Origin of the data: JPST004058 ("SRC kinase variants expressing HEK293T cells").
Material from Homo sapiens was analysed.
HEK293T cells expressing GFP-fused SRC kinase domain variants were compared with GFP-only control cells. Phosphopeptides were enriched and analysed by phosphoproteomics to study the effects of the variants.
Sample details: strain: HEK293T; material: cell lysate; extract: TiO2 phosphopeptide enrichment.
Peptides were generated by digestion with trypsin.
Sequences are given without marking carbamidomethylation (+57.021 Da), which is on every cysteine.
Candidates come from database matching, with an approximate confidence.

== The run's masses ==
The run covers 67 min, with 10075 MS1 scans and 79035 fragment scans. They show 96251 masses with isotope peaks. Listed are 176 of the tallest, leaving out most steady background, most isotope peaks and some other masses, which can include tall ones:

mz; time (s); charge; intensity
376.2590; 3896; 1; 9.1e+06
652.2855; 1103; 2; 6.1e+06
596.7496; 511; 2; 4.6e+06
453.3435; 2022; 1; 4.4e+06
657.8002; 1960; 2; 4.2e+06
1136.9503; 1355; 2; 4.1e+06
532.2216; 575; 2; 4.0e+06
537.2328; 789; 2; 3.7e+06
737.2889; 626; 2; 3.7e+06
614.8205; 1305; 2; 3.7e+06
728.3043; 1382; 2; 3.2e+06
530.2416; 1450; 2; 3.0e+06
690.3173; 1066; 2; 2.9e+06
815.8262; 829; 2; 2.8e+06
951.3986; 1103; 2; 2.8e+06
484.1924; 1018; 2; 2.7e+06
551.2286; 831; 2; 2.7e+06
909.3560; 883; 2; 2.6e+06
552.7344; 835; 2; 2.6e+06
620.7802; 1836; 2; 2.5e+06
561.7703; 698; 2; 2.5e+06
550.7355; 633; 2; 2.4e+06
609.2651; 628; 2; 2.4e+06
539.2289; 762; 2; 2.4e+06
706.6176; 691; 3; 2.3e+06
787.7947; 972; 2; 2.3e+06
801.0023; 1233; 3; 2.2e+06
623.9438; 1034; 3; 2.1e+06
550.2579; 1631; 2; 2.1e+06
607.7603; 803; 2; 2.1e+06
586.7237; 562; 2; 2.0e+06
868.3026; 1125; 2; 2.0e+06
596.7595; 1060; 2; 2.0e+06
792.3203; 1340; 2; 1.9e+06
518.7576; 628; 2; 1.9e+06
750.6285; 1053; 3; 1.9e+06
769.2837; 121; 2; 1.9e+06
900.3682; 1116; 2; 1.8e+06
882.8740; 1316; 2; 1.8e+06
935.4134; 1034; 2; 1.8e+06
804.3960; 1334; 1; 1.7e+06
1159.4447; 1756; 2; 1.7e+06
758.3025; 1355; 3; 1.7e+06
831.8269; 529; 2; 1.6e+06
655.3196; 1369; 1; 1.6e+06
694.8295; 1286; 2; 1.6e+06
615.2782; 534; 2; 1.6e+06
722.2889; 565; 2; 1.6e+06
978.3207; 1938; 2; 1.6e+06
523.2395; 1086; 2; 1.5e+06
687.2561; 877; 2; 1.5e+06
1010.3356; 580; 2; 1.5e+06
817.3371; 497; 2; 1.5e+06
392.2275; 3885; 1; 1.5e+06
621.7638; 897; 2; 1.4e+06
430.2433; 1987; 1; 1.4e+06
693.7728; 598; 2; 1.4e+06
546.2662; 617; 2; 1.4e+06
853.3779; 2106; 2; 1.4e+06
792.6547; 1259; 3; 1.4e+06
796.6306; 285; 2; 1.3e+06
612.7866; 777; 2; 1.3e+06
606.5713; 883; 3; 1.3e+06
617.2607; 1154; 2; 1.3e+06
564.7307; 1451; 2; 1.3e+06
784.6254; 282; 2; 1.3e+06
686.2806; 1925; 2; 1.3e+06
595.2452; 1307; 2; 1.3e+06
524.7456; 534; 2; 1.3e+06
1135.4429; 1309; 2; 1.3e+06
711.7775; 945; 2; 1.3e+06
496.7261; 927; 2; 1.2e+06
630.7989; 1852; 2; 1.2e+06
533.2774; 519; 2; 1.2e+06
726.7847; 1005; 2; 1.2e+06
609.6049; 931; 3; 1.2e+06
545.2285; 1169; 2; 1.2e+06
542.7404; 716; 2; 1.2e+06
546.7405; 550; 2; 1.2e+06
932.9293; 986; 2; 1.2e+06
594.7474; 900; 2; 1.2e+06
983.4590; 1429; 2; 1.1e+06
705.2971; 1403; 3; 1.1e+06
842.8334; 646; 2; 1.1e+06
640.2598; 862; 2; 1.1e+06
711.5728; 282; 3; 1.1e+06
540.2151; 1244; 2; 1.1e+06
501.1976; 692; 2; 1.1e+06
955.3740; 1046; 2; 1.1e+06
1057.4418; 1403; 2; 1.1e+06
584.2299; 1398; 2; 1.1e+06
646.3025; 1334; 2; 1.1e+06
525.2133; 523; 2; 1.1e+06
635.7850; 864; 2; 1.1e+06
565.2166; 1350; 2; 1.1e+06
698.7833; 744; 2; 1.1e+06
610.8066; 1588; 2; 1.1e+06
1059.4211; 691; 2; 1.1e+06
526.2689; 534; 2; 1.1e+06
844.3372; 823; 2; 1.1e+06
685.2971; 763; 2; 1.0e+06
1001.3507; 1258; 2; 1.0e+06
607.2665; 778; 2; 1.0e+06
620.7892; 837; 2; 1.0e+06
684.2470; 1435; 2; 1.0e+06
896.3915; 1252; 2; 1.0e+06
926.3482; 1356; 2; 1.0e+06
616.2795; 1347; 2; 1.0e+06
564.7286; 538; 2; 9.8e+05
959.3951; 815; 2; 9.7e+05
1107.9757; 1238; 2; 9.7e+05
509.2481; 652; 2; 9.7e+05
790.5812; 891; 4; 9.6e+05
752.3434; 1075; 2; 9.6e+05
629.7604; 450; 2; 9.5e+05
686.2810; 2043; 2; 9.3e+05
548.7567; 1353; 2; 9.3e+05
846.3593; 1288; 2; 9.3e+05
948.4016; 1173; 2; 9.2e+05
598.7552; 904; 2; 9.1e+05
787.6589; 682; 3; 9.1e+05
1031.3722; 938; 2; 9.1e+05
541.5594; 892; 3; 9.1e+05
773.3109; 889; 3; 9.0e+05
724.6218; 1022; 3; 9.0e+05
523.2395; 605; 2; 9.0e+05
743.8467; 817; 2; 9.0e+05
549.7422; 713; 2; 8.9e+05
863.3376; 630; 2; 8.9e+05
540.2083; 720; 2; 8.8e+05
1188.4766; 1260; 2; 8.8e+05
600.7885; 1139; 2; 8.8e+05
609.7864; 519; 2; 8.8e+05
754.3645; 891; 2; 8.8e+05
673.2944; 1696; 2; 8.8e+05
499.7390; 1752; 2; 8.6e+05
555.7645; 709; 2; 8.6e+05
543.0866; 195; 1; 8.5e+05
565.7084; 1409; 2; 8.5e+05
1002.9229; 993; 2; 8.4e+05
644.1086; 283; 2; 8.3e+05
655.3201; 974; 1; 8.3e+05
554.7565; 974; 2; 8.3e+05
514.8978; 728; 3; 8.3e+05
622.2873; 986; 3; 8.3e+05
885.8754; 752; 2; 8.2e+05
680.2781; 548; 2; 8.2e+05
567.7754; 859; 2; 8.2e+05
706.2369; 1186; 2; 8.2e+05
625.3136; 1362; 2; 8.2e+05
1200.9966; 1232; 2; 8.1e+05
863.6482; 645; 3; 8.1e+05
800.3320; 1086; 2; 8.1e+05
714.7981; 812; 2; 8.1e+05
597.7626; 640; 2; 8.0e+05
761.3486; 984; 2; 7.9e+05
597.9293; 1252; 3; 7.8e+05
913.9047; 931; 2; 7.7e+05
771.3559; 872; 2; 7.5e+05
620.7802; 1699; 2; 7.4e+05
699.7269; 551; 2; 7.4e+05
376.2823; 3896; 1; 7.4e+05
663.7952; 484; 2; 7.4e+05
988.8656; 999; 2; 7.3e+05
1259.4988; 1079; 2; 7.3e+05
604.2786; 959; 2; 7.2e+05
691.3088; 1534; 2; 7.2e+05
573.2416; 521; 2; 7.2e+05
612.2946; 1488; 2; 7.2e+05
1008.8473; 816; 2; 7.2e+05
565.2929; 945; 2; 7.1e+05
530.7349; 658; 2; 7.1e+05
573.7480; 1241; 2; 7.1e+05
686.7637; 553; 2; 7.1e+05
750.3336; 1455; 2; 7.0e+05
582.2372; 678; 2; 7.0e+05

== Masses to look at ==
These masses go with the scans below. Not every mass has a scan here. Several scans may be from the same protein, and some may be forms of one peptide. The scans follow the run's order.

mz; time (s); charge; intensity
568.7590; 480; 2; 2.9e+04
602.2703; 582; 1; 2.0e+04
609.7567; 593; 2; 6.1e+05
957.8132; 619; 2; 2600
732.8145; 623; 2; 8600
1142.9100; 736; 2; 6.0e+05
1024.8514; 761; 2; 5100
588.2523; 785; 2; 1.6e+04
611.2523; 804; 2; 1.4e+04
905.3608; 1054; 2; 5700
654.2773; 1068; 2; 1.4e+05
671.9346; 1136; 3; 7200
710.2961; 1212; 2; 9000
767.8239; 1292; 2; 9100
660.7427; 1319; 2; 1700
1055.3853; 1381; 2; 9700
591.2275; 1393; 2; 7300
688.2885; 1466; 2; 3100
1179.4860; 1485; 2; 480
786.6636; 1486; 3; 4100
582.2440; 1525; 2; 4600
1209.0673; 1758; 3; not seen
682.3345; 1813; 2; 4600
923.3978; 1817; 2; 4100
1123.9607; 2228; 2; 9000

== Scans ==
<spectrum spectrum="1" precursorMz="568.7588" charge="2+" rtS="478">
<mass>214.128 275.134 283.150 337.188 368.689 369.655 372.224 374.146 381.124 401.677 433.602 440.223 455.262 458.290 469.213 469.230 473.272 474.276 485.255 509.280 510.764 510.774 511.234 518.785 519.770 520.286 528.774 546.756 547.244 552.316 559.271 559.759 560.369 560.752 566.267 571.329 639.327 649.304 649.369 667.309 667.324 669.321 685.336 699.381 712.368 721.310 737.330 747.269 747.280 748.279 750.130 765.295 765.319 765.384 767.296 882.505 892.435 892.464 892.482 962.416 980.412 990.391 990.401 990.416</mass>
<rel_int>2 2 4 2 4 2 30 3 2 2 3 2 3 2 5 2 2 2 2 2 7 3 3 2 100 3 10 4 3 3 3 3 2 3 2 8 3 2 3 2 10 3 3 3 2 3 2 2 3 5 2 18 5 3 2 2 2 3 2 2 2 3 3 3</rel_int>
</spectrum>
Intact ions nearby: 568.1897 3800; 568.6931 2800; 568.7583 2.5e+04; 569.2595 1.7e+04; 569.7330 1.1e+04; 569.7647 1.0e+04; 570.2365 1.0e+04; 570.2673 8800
Ion assignments: [(372.22, "y3 +PQK"), (473.27, "y4 +T"), (699.38, "y6 +EP"), (980.41, "y9 +GS(+79.97)G"), (214.13, "b2 +RG"), (381.12, "b3 +S(+79.97)"), (765.30, "b7"), (990.40, "b9 +PQ"), (455.26, "y4-H2O"), (552.32, "y5-H2O"), (962.42, "y9-H2O"), (283.15, "b3-H3PO4"), (469.21, "b5-H3PO4"), (566.27, "b6-H3PO4"), (667.31, "b7-H3PO4"), (747.28, "b7-H2O"), (748.28, "b7-NH3"), (374.15, "b7-H2O²⁺"), (892.44, "b9-H3PO4"), (519.77, "p-H3PO4²⁺"), (559.76, "p-H2O²⁺")]
First choice: RGS(+79.97)GEPTPQK (0.98)
Protein: Pecanex-like protein 3 (PCNX3, Q9H6A9)

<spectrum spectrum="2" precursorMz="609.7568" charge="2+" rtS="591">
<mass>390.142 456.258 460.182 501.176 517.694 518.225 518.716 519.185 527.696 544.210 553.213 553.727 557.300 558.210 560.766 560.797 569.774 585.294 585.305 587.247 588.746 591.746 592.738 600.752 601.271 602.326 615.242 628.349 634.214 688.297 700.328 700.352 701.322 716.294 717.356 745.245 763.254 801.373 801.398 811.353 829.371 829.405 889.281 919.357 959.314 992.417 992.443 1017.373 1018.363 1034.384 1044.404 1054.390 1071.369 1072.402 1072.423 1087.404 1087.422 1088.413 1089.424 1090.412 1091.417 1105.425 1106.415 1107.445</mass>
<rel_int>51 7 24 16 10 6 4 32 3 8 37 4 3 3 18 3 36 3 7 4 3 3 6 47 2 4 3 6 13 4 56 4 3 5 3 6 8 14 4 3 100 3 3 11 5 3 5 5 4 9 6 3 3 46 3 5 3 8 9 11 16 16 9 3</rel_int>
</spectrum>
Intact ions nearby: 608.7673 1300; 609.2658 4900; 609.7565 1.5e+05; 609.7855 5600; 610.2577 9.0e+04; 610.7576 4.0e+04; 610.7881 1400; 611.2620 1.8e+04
Ion assignments: [(390.14, "y2 +Y(+79.97)K"), (519.19, "y3 +E"), (634.21, "y4 +D"), (763.25, "y5 +E"), (919.36, "y6 +R"), (460.18, "y6²⁺"), (1034.38, "y7 +D"), (517.69, "y7²⁺"), (1105.43, "y8 +A"), (553.21, "y8²⁺"), (456.26, "b4"), (585.29, "b5 +E"), (700.33, "b6 +D"), (829.37, "b7 +E"), (1072.40, "b8 +Y(+79.97)"), (501.18, "y3-H2O"), (745.25, "y5-H2O"), (1087.40, "y8-H2O"), (544.21, "y8-H2O²⁺"), (811.35, "b7-H2O"), (1054.39, "b8-H2O"), (527.70, "b8-H2O²⁺"), (801.37, "a7"), (1044.40, "a8"), (560.77, "p-H3PO4²⁺"), (600.75, "p-H2O²⁺")]
First choice: IADREDEY(+79.97)K (0.99)
Protein: Splicing factor 3B subunit 1 (SF3B1, O75533)

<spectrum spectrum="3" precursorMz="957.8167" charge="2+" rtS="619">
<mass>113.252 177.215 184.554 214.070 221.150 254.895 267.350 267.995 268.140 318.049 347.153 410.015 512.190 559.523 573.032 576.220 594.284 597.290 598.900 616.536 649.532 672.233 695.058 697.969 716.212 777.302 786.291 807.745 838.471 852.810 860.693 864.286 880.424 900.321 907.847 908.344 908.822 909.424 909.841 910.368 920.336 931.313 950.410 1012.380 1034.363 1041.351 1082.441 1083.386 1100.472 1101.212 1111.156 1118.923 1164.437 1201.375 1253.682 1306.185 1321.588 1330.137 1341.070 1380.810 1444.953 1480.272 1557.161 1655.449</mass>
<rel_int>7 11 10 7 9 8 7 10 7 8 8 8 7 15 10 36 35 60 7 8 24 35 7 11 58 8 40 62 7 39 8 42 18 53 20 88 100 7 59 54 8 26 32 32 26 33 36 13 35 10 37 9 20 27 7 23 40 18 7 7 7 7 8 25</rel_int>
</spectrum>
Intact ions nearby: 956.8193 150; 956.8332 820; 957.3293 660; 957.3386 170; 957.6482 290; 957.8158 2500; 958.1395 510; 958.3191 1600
Ion assignments: [(672.23, "y5"), (931.31, "y8 +GSD"), (1041.35, "b9"), (908.82, "p-H3PO4²⁺")]
First choice: S(+79.97)DVQEESEGSDT(+79.97)DDNK (0.30); or SDVQEES(+79.97)EGSDT(+79.97)DDNK (0.20); or S(+79.97)DVQEESEGS(+79.97)DTDDNK (0.05)
The fragments leave the site open.
Protein: Tyrosine-protein kinase BAZ1B (BAZ1B, Q9UIG0), if the peptide is right

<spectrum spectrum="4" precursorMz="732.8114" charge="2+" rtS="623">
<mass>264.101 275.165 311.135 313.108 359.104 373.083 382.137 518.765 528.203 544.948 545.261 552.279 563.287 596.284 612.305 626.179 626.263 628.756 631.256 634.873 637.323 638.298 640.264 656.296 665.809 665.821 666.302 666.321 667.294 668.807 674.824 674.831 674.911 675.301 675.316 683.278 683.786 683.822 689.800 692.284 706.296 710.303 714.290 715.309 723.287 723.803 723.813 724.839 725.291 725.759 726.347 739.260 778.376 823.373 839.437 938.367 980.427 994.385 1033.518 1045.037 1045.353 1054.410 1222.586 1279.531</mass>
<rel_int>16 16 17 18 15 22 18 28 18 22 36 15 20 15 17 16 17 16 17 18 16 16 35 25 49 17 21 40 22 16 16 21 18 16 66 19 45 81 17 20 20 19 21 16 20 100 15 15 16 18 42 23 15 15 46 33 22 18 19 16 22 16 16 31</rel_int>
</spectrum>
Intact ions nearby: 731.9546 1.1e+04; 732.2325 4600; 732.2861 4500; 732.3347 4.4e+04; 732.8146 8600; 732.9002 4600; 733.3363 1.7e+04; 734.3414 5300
Ion assignments: [(726.35, "y6"), (839.44, "y7 +I"), (626.18, "b5"), (739.26, "b6 +I"), (938.37, "b8 +AQ"), (638.30, "y5-NH3"), (518.77, "y9-H3PO4²⁺"), (528.20, "b5-H3PO4"), (683.82, "p-H3PO4²⁺"), (723.80, "p-H2O²⁺")]
First choice: ENSS(+79.97)QIAQDHQK (0.70); or ENS(+79.97)SQIAQDHQK (0.20)
The fragments leave the site open.
Protein: Tyrosine-protein kinase BAZ1B (BAZ1B, Q9UIG0)

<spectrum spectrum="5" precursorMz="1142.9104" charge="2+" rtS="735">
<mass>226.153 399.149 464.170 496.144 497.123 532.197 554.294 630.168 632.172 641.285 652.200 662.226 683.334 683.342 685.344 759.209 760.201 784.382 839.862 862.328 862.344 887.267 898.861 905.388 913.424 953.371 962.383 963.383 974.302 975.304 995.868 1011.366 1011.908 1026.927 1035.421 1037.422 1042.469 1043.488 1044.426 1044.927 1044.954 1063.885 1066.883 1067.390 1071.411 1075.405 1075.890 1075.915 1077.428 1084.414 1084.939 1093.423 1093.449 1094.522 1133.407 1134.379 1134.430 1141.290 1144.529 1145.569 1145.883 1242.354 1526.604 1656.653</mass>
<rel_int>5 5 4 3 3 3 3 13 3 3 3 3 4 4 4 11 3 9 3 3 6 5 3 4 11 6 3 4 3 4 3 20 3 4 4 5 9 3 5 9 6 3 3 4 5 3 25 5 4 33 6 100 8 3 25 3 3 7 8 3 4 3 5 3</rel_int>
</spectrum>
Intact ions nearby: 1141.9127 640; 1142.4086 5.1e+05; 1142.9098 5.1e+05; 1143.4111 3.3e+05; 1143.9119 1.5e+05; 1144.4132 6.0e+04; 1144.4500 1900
Ion assignments: [(630.17, "y5"), (759.21, "y6 +E"), (887.27, "y7 +Q"), (974.30, "y8 +S"), (1141.29, "y9 +S(+79.97)"), (1242.35, "y10 +T"), (226.15, "b2 +KP"), (554.29, "b5 +AQE"), (683.33, "b6 +E"), (784.38, "b7 +T"), (913.42, "b8 +E"), (1042.47, "b9 +E"), (1011.37, "b17²⁺"), (1075.89, "b18²⁺ +E"), (862.34, "b15-H3PO4²⁺"), (962.38, "b17-H3PO4²⁺"), (1066.88, "b18-H2O²⁺"), (1093.42, "p-H3PO4²⁺"), (1133.41, "p-H2O²⁺"), (496.14, "internal QES(+79.97)A"), (975.30, "y8+i"), (1067.39, "b18-H2O²⁺+i")]
First choice: KPAQEETEETS(+79.97)SQES(+79.97)AEED isolated at M+1 (0.55); or KPAQEETEET(+79.97)SSQES(+79.97)AEED isolated at M+1 (0.20); or KPAQEETEETSS(+79.97)QES(+79.97)AEED isolated at M+1 (0.20)
The fragments leave the site open.
Protein: High mobility group protein HMGI-C (HMGA2, P52926)

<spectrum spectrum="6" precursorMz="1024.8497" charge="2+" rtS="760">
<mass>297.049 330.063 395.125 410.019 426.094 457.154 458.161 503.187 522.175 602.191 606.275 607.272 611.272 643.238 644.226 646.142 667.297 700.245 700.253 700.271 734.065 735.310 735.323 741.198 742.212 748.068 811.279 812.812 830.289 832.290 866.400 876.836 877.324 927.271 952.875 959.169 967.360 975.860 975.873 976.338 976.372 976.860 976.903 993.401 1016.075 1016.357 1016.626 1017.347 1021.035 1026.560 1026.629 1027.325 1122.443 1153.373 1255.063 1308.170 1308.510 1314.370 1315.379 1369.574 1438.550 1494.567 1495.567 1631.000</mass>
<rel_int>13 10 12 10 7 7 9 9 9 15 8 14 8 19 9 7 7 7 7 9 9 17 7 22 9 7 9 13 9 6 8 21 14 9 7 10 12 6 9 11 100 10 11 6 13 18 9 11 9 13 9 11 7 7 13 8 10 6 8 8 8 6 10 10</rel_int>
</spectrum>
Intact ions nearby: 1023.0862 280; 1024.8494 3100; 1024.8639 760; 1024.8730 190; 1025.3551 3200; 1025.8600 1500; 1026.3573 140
Ion assignments: [(606.28, "y6"), (735.31, "y7 +E"), (993.40, "y9 +EE"), (1122.44, "y10 +E"), (1308.51, "y12 +GE"), (1494.57, "y14 +GE"), (876.84, "y16²⁺ +EE"), (297.05, "b2 +S(+79.97)E"), (426.09, "b3 +E"), (741.20, "b6 +EGE"), (927.27, "b8 +GE"), (1314.37, "b11 +EEE"), (976.37, "y9-NH3"), (457.15, "b4-H3PO4"), (700.25, "b7-H3PO4"), (975.86, "p-H3PO4²⁺"), (1016.36, "p-NH3²⁺"), (1315.38, "b11+i"), (1495.57, "y14+i")]
First choice: S(+79.97)EEEGEGEEEEEEGGESK (0.99)
Protein: ATP-binding cassette sub-family F member 1 (ABCF1, Q8NE71)

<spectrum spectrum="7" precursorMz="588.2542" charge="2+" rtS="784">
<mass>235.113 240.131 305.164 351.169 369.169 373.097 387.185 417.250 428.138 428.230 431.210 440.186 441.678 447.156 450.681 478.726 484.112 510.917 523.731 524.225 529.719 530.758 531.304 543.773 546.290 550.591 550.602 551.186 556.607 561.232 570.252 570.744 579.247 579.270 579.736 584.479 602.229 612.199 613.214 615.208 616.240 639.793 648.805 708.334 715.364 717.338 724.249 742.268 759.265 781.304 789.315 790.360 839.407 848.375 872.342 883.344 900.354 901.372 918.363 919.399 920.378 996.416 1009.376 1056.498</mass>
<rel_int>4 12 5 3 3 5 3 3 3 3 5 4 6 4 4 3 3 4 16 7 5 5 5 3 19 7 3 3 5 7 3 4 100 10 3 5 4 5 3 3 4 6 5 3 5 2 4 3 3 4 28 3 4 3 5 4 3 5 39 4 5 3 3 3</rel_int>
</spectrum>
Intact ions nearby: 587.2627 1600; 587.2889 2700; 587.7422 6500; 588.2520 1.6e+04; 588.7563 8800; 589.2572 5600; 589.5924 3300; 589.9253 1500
Ion assignments: [(417.25, "y3 +IER"), (546.29, "y4 +E"), (789.32, "y5 +Y(+79.97)"), (918.36, "y6 +E"), (523.73, "y7²⁺ +K"), (387.19, "b3 +EKE"), (759.27, "b5 +Y(+79.97)E"), (872.34, "b6 +I"), (900.35, "y6-H2O"), (450.68, "y6-H2O²⁺"), (240.13, "b2-H2O"), (612.20, "b4-H2O"), (579.25, "p-H2O²⁺"), (579.74, "p-NH3²⁺"), (615.21, "internal EY(+79.97)EI")]
First choice: EKEY(+79.97)EIER (0.99)
Protein: Desmoplakin (DSP, P15924)

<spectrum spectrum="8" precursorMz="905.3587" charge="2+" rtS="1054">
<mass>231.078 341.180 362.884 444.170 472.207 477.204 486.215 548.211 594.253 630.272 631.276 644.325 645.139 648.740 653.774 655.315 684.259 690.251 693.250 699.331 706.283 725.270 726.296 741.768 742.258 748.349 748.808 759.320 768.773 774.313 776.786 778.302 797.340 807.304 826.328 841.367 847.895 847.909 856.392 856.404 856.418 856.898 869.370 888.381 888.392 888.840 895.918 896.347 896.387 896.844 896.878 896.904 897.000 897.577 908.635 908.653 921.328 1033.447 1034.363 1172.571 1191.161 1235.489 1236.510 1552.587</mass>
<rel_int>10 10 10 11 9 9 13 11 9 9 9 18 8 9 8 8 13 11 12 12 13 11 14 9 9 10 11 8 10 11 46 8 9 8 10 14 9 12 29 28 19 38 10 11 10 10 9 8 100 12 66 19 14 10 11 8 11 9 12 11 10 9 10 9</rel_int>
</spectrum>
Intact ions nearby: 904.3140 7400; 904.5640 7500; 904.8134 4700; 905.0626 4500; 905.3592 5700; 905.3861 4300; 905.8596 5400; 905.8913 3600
Ion assignments: [(548.21, "y4"), (921.33, "y8"), (1552.59, "y14"), (776.79, "y14²⁺"), (826.33, "y15²⁺ +V"), (630.27, "b7"), (896.35, "p-H2O²⁺"), (896.84, "p-NH3²⁺")]
First choice: TGVAGEDMQDNSGTY(+79.97)GK (0.85)
Protein: Protein kinase C delta type (PRKCD, Q05655)

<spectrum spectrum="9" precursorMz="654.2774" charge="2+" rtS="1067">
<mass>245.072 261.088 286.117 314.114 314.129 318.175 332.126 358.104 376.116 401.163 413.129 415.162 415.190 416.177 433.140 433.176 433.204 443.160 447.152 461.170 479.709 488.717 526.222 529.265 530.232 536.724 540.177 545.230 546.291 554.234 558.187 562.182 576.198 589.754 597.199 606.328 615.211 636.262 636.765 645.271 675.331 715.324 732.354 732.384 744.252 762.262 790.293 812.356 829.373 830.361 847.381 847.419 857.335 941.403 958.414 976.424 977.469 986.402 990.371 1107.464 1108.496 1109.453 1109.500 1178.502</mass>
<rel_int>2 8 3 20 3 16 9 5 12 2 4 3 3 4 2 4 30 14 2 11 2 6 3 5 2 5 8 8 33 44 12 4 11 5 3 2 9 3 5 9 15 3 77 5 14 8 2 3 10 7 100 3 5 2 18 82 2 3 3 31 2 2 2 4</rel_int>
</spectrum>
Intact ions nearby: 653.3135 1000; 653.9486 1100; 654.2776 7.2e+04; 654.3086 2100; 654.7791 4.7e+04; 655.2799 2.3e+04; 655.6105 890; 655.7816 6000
Ion assignments: [(318.18, "y3 +GNK"), (433.20, "y4 +D"), (546.29, "y5 +I"), (675.33, "y6 +E"), (732.35, "y7 +G"), (847.38, "y8 +D"), (976.42, "y9 +E"), (488.72, "y9²⁺"), (1107.46, "y10 +M"), (554.23, "y10²⁺"), (1178.50, "y11 +A"), (589.75, "y11²⁺"), (332.13, "b3 +EAM"), (461.17, "b4 +E"), (576.20, "b5 +D"), (762.26, "b7 +GE"), (990.37, "b9 +ID"), (415.19, "y4-H2O"), (416.18, "y4-NH3"), (529.27, "y5-NH3"), (715.32, "y7-NH3"), (829.37, "y8-H2O"), (830.36, "y8-NH3"), (958.41, "y9-H2O"), (479.71, "y9-H2O²⁺"), (545.23, "y10-H2O²⁺"), (314.11, "b3-H2O"), (443.16, "b4-H2O"), (558.19, "b5-H2O"), (615.21, "b6-H2O"), (744.25, "b7-H2O"), (857.34, "b8-H2O"), (433.18, "a4"), (645.27, "p-H2O²⁺"), (376.12, "internal MED"), (433.14, "internal MEDG"), (447.15, "internal AMED")]
First choice: EAMEDGEIDGNK (0.99)
Protein: Nucleolin (NCL, P19338)

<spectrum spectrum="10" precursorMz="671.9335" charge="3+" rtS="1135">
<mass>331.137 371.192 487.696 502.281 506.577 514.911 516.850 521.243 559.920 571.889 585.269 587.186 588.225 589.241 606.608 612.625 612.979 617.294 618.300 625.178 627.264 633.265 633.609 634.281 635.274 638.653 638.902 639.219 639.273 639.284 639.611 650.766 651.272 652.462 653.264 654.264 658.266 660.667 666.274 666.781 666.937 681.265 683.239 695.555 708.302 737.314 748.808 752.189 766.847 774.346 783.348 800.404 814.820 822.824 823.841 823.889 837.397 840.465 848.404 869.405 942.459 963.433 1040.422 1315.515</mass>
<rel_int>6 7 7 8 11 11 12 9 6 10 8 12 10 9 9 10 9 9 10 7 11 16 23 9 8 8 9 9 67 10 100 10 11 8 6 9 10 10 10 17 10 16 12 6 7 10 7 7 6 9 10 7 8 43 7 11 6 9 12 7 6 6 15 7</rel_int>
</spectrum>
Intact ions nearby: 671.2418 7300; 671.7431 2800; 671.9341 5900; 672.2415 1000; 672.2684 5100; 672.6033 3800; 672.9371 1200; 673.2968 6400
Ion assignments: [(653.26, "y5"), (1040.42, "y9"), (589.24, "y10²⁺ +H"), (666.27, "y12²⁺ +PG"), (683.24, "b5"), (588.23, "b11²⁺"), (681.27, "b12²⁺ +W"), (371.19, "y6-H3PO4²⁺"), (617.29, "y12-H3PO4²⁺"), (585.27, "b5-H3PO4"), (822.82, "b15-H3PO4²⁺"), (639.27, "p-H3PO4³⁺"), (331.14, "internal SGW"), (639.61, "p-H3PO4³⁺+i")]
First choice: TERDT(+79.97)PGHGSGWAET(+79.97)PR (0.65); or T(+79.97)ERDTPGHGSGWAET(+79.97)PR (0.25)
The fragments leave the site open.
Protein: Splicing factor 3B subunit 1 (SF3B1, O75533)

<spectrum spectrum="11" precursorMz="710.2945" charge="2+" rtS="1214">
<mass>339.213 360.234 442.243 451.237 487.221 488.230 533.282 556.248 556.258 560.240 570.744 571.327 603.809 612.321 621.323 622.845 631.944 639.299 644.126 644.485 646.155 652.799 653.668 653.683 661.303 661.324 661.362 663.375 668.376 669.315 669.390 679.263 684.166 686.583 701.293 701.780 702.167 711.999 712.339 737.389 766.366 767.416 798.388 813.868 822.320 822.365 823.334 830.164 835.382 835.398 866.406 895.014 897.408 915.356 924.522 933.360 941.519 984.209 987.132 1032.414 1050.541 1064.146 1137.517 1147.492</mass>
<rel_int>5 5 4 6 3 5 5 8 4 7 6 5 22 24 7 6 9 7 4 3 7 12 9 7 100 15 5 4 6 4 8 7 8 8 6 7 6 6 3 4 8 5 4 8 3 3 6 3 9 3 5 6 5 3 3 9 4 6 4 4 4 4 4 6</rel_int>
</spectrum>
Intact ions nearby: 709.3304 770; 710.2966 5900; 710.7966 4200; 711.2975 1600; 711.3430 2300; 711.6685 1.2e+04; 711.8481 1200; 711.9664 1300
Ion assignments: [(360.23, "y3 +GKR"), (669.32, "y6 +AS(+79.97)A"), (766.37, "y7 +P"), (933.36, "y8 +S(+79.97)"), (1032.41, "y9 +V"), (560.24, "y10²⁺ +S"), (487.22, "b4"), (822.32, "b7 +S(+79.97)PA"), (571.33, "y6-H3PO4"), (668.38, "y7-H3PO4"), (835.38, "y8-H3PO4"), (915.36, "y8-H2O"), (556.25, "b5-H3PO4"), (1147.49, "b11-H3PO4"), (661.30, "p-H3PO4²⁺"), (701.29, "p-H2O²⁺"), (701.78, "p-NH3²⁺")]
First choice: WNSVS(+79.97)PAS(+79.97)AGKR (0.99)
Protein: Protein LYRIC (MTDH, Q86UE4)

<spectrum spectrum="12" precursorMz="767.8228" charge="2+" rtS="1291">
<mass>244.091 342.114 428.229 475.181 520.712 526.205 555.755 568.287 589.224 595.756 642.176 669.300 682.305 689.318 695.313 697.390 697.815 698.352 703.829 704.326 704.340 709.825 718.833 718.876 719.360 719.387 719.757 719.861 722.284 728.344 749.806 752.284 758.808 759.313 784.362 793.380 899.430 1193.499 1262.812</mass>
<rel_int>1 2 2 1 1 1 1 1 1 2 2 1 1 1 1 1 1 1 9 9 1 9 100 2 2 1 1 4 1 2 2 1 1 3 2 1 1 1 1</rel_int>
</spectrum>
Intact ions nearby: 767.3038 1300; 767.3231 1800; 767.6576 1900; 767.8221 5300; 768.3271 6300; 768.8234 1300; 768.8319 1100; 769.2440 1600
Ion assignments: [(342.11, "y2 +S(+79.97)R"), (526.21, "y4 +PS"), (682.31, "y5 +R"), (475.18, "b4"), (589.22, "b5 +N"), (752.28, "b6 +Y"), (1193.50, "b10"), (428.23, "y4-H3PO4"), (718.83, "p-H3PO4²⁺"), (758.81, "p-H2O²⁺"), (759.31, "p-NH3²⁺"), (244.09, "internal EN")]
First choice: (-17.03)-QYAENYTRPSS(+79.97)R (0.80); or (-17.03)-QYAENYTRPS(+79.97)SR (0.20)
The fragments leave the site open.
Protein: Leucine-rich repeat flightless-interacting protein 2 (LRRFIP2, Q9Y608)

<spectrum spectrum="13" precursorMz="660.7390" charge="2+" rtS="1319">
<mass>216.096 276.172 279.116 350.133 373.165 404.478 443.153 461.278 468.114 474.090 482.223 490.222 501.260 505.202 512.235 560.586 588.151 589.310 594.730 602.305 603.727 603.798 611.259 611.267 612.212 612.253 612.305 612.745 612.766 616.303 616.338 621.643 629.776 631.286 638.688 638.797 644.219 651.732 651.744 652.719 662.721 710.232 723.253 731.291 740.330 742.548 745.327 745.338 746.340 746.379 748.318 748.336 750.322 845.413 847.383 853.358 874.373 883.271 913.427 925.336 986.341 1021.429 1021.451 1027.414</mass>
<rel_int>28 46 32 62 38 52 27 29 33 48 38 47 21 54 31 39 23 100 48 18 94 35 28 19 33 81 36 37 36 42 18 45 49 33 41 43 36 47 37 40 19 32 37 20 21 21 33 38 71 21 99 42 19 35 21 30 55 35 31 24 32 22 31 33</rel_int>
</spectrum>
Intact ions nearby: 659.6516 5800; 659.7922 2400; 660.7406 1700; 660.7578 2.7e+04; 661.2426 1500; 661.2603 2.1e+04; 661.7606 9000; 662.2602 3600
Ion assignments: [(482.22, "y3 +FCR"), (611.26, "y4 +E"), (748.32, "y5 +H"), (847.38, "y6 +V"), (474.09, "b3 +DDY(+79.97)"), (710.23, "b5 +VH"), (986.34, "b7 +EF"), (731.29, "y5-NH3"), (651.73, "p-H2O²⁺")]
First choice: DDY(+79.97)VHEFCR (0.90)
Protein: NEDD8-activating enzyme E1 regulatory subunit (NAE1, Q13564)

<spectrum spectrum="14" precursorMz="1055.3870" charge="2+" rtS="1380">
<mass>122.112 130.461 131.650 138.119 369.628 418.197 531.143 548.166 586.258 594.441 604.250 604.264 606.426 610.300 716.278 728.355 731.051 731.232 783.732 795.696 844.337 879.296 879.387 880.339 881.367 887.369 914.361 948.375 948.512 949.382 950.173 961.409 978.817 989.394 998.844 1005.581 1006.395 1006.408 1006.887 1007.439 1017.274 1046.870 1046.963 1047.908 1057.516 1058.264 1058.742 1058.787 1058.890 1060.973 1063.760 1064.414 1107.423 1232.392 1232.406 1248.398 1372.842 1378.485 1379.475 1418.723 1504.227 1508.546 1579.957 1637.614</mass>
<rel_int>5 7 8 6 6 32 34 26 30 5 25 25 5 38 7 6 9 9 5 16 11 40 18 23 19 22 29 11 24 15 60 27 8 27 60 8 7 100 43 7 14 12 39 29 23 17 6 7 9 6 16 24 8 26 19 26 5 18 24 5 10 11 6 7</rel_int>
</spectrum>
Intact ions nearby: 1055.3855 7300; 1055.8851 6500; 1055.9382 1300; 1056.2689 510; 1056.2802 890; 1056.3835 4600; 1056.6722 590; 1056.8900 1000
Ion assignments: [(418.20, "y4"), (604.26, "y6 +EG"), (949.38, "y9 +SEE"), (1064.41, "y10 +D"), (1378.49, "y12 +FS(+79.97)"), (998.84, "y17²⁺"), (1248.40, "b10"), (586.26, "y6-H2O"), (716.28, "y7-NH3"), (844.34, "y8-H2O"), (948.38, "b8-H3PO4"), (1006.40, "p-H3PO4²⁺"), (1046.87, "p-NH3²⁺"), (548.17, "internal CEEE")]
First choice: IACEEEFS(+79.97)DSEEEGEGGR (0.90)
Protein: Histone deacetylase 1 (HDAC1, Q13547)

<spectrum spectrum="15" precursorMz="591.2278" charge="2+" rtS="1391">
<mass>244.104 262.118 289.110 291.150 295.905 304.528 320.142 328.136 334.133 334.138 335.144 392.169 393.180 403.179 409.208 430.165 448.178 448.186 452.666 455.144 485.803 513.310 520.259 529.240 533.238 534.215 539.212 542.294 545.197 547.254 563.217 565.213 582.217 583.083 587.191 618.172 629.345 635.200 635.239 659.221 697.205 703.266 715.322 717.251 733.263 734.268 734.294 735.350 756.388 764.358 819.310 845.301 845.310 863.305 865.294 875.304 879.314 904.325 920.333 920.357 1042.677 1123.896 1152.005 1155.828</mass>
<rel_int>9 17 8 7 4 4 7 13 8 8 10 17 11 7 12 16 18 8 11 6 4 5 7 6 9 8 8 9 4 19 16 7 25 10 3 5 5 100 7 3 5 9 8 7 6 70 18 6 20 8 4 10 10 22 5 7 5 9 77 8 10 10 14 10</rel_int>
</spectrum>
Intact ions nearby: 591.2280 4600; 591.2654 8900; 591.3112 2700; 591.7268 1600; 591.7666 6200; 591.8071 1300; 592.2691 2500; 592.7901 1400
Ion assignments: [(335.14, "y2 +CR"), (392.17, "y3 +G"), (635.20, "y4 +Y(+79.97)"), (734.27, "y5 +V"), (863.31, "y6 +E"), (920.33, "y7 +G"), (534.22, "y8²⁺ +F"), (262.12, "b3 +GGF"), (448.19, "b5 +GE"), (547.25, "b6 +V"), (618.17, "y4-NH3"), (717.25, "y5-NH3"), (845.30, "y6-H2O"), (244.10, "b3-H2O"), (430.17, "b5-H2O"), (529.24, "b6-H2O"), (582.22, "p-H2O²⁺"), (334.14, "internal FGE")]
First choice: GGFGEVY(+79.97)GCR (0.99)
Protein: Beta-adrenergic receptor kinase 1 (GRK2, P25098) (or a close relative)

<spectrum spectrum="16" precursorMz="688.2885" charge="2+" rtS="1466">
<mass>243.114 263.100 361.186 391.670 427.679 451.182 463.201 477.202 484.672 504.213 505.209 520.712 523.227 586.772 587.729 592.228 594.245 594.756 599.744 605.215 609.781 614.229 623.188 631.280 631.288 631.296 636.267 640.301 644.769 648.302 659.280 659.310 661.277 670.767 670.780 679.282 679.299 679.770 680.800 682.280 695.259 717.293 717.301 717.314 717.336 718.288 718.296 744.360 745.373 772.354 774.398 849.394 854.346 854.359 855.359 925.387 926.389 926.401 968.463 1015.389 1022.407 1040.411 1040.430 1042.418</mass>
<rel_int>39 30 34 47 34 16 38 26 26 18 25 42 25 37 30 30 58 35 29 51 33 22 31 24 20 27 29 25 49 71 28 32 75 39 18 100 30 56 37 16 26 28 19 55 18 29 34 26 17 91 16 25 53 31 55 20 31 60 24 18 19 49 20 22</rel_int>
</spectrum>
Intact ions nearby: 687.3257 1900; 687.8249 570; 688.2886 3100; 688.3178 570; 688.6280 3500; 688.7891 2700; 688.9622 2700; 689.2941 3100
Ion assignments: [(361.19, "y3 +EGR"), (717.29, "y5 +IY(+79.97)"), (854.36, "y6 +H"), (427.68, "y6²⁺"), (925.39, "y7 +A"), (463.20, "y7²⁺"), (1040.41, "y8 +D"), (520.71, "y8²⁺"), (594.25, "y9²⁺ +F"), (644.77, "y10²⁺ +T"), (451.18, "b4"), (659.28, "b6 +AH"), (772.35, "b7 +I"), (1015.39, "b8 +Y(+79.97)"), (1022.41, "y8-H2O"), (636.27, "y10-NH3²⁺"), (504.21, "b5-H2O"), (592.23, "b10-H2O²⁺"), (631.28, "a6"), (744.36, "a7"), (679.28, "p-H2O²⁺"), (679.77, "p-NH3²⁺")]
First choice: STFDAHIY(+79.97)EGR (0.99)
Protein: Protein kinase C delta type (PRKCD, Q05655)

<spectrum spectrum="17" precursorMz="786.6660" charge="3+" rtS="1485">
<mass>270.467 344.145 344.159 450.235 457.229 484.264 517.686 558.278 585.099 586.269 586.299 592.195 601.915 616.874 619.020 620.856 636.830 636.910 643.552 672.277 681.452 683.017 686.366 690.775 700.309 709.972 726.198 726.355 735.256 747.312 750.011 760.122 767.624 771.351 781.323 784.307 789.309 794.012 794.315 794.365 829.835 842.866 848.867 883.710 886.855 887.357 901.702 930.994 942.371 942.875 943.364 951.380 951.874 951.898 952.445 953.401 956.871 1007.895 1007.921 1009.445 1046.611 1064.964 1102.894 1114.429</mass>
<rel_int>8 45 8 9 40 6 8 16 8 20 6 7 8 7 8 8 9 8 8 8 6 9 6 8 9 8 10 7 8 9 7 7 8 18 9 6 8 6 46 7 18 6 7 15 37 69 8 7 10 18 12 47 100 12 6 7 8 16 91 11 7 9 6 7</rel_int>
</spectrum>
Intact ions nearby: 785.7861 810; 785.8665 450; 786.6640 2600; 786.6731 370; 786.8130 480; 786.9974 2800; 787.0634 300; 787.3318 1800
Ion assignments: [(794.32, "y13²⁺"), (829.84, "y14²⁺ +A"), (886.86, "y15²⁺ +N"), (951.38, "y16²⁺ +E"), (1007.92, "y17²⁺ +I"), (672.28, "y17³⁺"), (709.97, "y18³⁺ +I"), (344.15, "b3 +DDI"), (457.23, "b4 +I"), (586.27, "b5 +E"), (700.31, "b6 +N"), (771.35, "b7 +A"), (942.37, "y16-H2O²⁺"), (942.88, "y16-NH3²⁺"), (558.28, "a5"), (887.36, "y15²⁺+i"), (951.87, "y16²⁺+i")]
First choice: DDIIENAPTTHTEEY(+79.97)SGEEK (0.90)
Protein: Protein arginine N-methyltransferase 5 (PRMT5, O14744)

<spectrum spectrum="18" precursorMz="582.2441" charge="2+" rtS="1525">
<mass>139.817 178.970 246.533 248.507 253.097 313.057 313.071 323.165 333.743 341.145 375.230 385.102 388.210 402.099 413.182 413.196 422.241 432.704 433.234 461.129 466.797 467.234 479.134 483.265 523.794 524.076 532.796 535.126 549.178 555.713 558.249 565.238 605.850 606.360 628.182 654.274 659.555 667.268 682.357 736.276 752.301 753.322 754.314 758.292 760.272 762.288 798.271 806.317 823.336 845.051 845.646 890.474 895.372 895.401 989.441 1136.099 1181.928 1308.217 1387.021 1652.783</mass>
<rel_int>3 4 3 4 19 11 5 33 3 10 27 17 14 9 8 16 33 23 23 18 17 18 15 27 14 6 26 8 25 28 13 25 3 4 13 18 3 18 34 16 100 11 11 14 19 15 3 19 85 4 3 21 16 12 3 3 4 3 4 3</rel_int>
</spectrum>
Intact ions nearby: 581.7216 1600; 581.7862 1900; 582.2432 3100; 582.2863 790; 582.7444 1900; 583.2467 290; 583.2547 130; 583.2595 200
Ion assignments: [(422.24, "y3 +FQK"), (752.30, "y5 +SY(+79.97)"), (823.34, "y6 +A"), (341.15, "b4"), (806.32, "y6-NH3"), (549.18, "internal ASY(+79.97)F")]
First choice: (-17.03)-QASAASY(+79.97)FQK (0.80)
Protein: WD repeat and HMG-box DNA-binding protein 1 (WDHD1, O75717), if the peptide is right

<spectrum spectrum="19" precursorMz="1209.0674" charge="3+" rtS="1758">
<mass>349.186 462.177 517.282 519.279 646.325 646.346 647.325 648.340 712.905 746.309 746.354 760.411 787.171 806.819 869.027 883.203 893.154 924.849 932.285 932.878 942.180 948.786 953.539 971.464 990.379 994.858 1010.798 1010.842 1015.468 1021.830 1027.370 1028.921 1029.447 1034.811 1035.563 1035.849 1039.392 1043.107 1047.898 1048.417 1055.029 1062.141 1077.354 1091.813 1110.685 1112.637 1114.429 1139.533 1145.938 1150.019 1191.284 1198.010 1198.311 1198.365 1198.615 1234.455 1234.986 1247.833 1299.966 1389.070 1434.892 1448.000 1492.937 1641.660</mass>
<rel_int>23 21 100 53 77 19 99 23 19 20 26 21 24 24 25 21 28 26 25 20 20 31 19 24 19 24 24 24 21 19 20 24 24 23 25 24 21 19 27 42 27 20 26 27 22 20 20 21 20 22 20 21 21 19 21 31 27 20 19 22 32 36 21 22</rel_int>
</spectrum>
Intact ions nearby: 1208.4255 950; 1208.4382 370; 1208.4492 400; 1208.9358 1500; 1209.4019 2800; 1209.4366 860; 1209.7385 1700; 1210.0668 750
Ion assignments: [(349.19, "y3 +AMK"), (517.28, "y5 +PA"), (646.33, "y6 +E"), (746.31, "y13²⁺"), (932.88, "y16²⁺ +EDE"), (990.38, "y17²⁺ +D"), (1047.90, "y18²⁺ +D"), (1234.46, "y21²⁺ +DEE"), (1039.39, "y18-NH3²⁺")]
First choice: EEEDDDS(+79.97)EEDEEDDEDEDEDEDEIEPAAMK (0.90)
Protein: Nucleolin (NCL, P19338)

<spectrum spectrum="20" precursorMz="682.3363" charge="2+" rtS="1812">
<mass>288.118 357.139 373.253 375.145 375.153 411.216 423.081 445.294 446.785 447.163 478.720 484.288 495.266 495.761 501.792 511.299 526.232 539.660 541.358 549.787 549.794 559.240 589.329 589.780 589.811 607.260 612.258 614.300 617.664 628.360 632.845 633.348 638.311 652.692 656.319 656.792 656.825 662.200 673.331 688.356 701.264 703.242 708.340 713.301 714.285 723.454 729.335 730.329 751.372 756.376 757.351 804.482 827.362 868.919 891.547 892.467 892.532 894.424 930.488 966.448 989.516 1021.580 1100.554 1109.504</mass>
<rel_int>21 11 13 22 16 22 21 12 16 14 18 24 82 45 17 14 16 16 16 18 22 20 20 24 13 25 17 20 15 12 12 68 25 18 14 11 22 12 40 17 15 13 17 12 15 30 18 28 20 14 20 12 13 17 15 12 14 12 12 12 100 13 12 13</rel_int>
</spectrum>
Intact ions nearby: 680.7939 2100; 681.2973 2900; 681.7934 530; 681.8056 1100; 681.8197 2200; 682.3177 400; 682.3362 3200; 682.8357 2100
Ion assignments: [(373.25, "y3 +VVR"), (708.34, "y6 +S(+79.97)PA"), (411.22, "y7²⁺ +L"), (892.47, "y8 +A"), (989.52, "y9 +P"), (495.27, "y9²⁺"), (375.15, "b4"), (656.32, "b7 +PAL"), (723.45, "y7-H3PO4"), (891.55, "y9-H3PO4"), (1100.55, "y10-H2O"), (357.14, "b4-H2O"), (638.31, "b7-H2O"), (633.35, "p-H3PO4²⁺"), (673.33, "p-H2O²⁺")]
First choice: TGSEPALS(+79.97)PAVVR (0.90)
Protein: Breast cancer anti-estrogen resistance protein 3 (BCAR3, O75815)

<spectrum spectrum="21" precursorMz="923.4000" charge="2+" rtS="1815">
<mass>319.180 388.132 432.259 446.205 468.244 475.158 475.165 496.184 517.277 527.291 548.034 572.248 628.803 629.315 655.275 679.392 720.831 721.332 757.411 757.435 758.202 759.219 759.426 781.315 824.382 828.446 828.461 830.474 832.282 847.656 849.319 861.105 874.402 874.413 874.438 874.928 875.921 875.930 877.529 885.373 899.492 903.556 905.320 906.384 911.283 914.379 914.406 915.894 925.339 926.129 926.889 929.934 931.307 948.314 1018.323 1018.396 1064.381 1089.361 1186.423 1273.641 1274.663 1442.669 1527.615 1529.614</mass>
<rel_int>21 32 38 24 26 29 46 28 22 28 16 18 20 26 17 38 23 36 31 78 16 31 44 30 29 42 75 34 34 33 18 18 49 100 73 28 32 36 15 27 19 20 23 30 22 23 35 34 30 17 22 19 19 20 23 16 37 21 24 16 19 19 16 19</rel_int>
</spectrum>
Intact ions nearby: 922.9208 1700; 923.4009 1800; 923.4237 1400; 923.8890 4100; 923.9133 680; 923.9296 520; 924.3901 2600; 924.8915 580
Ion assignments: [(432.26, "y4"), (757.41, "y7 +PEV"), (828.46, "y8 +A"), (899.49, "y9 +A"), (1273.64, "y12 +PNY"), (720.83, "y13²⁺ +S(+79.97)"), (1018.32, "b9"), (1089.36, "b10 +A"), (1186.42, "b11 +P"), (1527.62, "b14 +EVI"), (388.13, "b4-H2O"), (475.16, "b5-H3PO4"), (849.32, "b8-H3PO4"), (874.40, "p-H3PO4²⁺"), (914.38, "p-H2O²⁺"), (446.21, "internal PNYA"), (721.33, "y13²⁺+i")]
First choice: TSCGS(+79.97)PNYAAPEVISGR (0.60); or TS(+79.97)CGSPNYAAPEVISGR (0.25); or T(+79.97)SCGSPNYAAPEVISGR (0.10)
The fragments leave the site open.
Protein: 5'-AMP-activated protein kinase catalytic subunit alpha-2 (PRKAA2, P54646) (or a close relative)

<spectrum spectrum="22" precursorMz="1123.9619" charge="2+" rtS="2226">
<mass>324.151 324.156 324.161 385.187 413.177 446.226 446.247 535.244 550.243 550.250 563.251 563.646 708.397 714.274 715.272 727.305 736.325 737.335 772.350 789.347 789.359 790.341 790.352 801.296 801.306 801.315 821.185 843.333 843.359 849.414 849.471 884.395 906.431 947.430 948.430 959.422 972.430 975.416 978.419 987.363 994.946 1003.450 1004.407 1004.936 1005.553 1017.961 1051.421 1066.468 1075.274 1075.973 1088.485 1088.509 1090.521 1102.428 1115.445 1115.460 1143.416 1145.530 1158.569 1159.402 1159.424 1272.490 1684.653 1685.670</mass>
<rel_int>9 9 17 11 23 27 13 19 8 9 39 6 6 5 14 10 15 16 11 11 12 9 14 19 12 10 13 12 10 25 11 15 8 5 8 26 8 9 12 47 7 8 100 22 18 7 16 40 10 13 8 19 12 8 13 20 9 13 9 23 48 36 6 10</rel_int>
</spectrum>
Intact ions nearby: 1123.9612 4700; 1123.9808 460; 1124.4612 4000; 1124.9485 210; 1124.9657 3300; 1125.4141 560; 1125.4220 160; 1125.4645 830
Ion assignments: [(446.23, "y4"), (714.27, "y6 +TS(+79.97)"), (801.31, "y7 +S"), (987.36, "y9 +GE"), (1159.42, "y11 +GD"), (1272.49, "y12 +I"), (1684.65, "y15 +PEW"), (1004.41, "y18²⁺ +PPE"), (563.25, "b5"), (789.35, "b7 +PE"), (975.42, "b8 +W"), (1088.51, "b9 +I"), (1145.53, "b10 +G"), (947.43, "a8"), (1115.45, "p-NH3²⁺"), (324.16, "internal PPE"), (550.25, "internal PPEPE"), (1685.67, "y15+i")]
First choice: (-17.03)-QQPPEPEWIGDGESTS(+79.97)PSDK (0.90); or (-17.03)-QQPPEPEWIGDGEST(+79.97)SPSDK (0.05)
The fragments leave the site open.
Protein: ATP-binding cassette sub-family F member 1 (ABCF1, Q8NE71)

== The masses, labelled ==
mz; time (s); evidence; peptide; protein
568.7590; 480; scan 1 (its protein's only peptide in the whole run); RGS(+79.97)GEPTPQK; PCNX3 (rests on one peptide)
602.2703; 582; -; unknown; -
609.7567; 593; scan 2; IADREDEY(+79.97)K; SF3B1
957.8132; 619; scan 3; S(+79.97)DVQEESEGSDT(+79.97)DDNK (only a guess); BAZ1B, if the peptide is right
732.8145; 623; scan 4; ENSS(+79.97)QIAQDHQK (site uncertain); BAZ1B
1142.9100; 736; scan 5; KPAQEETEETS(+79.97)SQES(+79.97)AEED isolated at M+1 (site uncertain); HMGA2
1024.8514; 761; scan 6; S(+79.97)EEEGEGEEEEEEGGESK; ABCF1
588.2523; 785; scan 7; EKEY(+79.97)EIER; DSP
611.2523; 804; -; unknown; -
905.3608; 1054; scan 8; TGVAGEDMQDNSGTY(+79.97)GK; PRKCD
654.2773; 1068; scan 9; EAMEDGEIDGNK; NCL
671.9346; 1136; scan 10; TERDT(+79.97)PGHGSGWAET(+79.97)PR (site uncertain); SF3B1
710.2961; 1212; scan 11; WNSVS(+79.97)PAS(+79.97)AGKR; MTDH
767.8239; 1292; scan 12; (-17.03)-QYAENYTRPSS(+79.97)R (site uncertain); LRRFIP2
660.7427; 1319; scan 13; DDY(+79.97)VHEFCR; NAE1
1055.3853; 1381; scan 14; IACEEEFS(+79.97)DSEEEGEGGR; HDAC1
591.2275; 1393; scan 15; GGFGEVY(+79.97)GCR; GRK2 (or a close relative)
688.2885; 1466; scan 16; STFDAHIY(+79.97)EGR; PRKCD
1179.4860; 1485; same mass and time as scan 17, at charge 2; DDIIENAPTTHTEEY(+79.97)SGEEK; PRMT5
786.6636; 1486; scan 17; DDIIENAPTTHTEEY(+79.97)SGEEK; PRMT5
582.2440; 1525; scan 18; (-17.03)-QASAASY(+79.97)FQK (uncertain); WDHD1, if the peptide is right
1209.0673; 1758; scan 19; EEEDDDS(+79.97)EEDEEDDEDEDEDEDEIEPAAMK; NCL
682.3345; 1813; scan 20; TGSEPALS(+79.97)PAVVR; BCAR3
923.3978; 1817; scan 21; TSCGS(+79.97)PNYAAPEVISGR (site uncertain); PRKAA2 (or a close relative)
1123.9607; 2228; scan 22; (-17.03)-QQPPEPEWIGDGESTS(+79.97)PSDK (site uncertain); ABCF1

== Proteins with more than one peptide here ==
- Scans 2 and 10: 2 peptides of Splicing factor 3B subunit 1 (SF3B1, O75533). These scans cover residues 112-120 and 299-315 of its 1304 residues.
- Scans 6 and 22: 2 peptides of ATP-binding cassette sub-family F member 1 (ABCF1, Q8NE71). These scans cover residues 7-26 and 228-245 of its 845 residues.
- Scans 8 and 16: 2 peptides of Protein kinase C delta type (PRKCD, Q05655). These scans cover residues 57-67 and 320-336 of its 676 residues.
- Scans 9 and 19: 2 peptides of Nucleolin (NCL, P19338). These scans cover residues 147-176 and 628-639 of its 710 residues.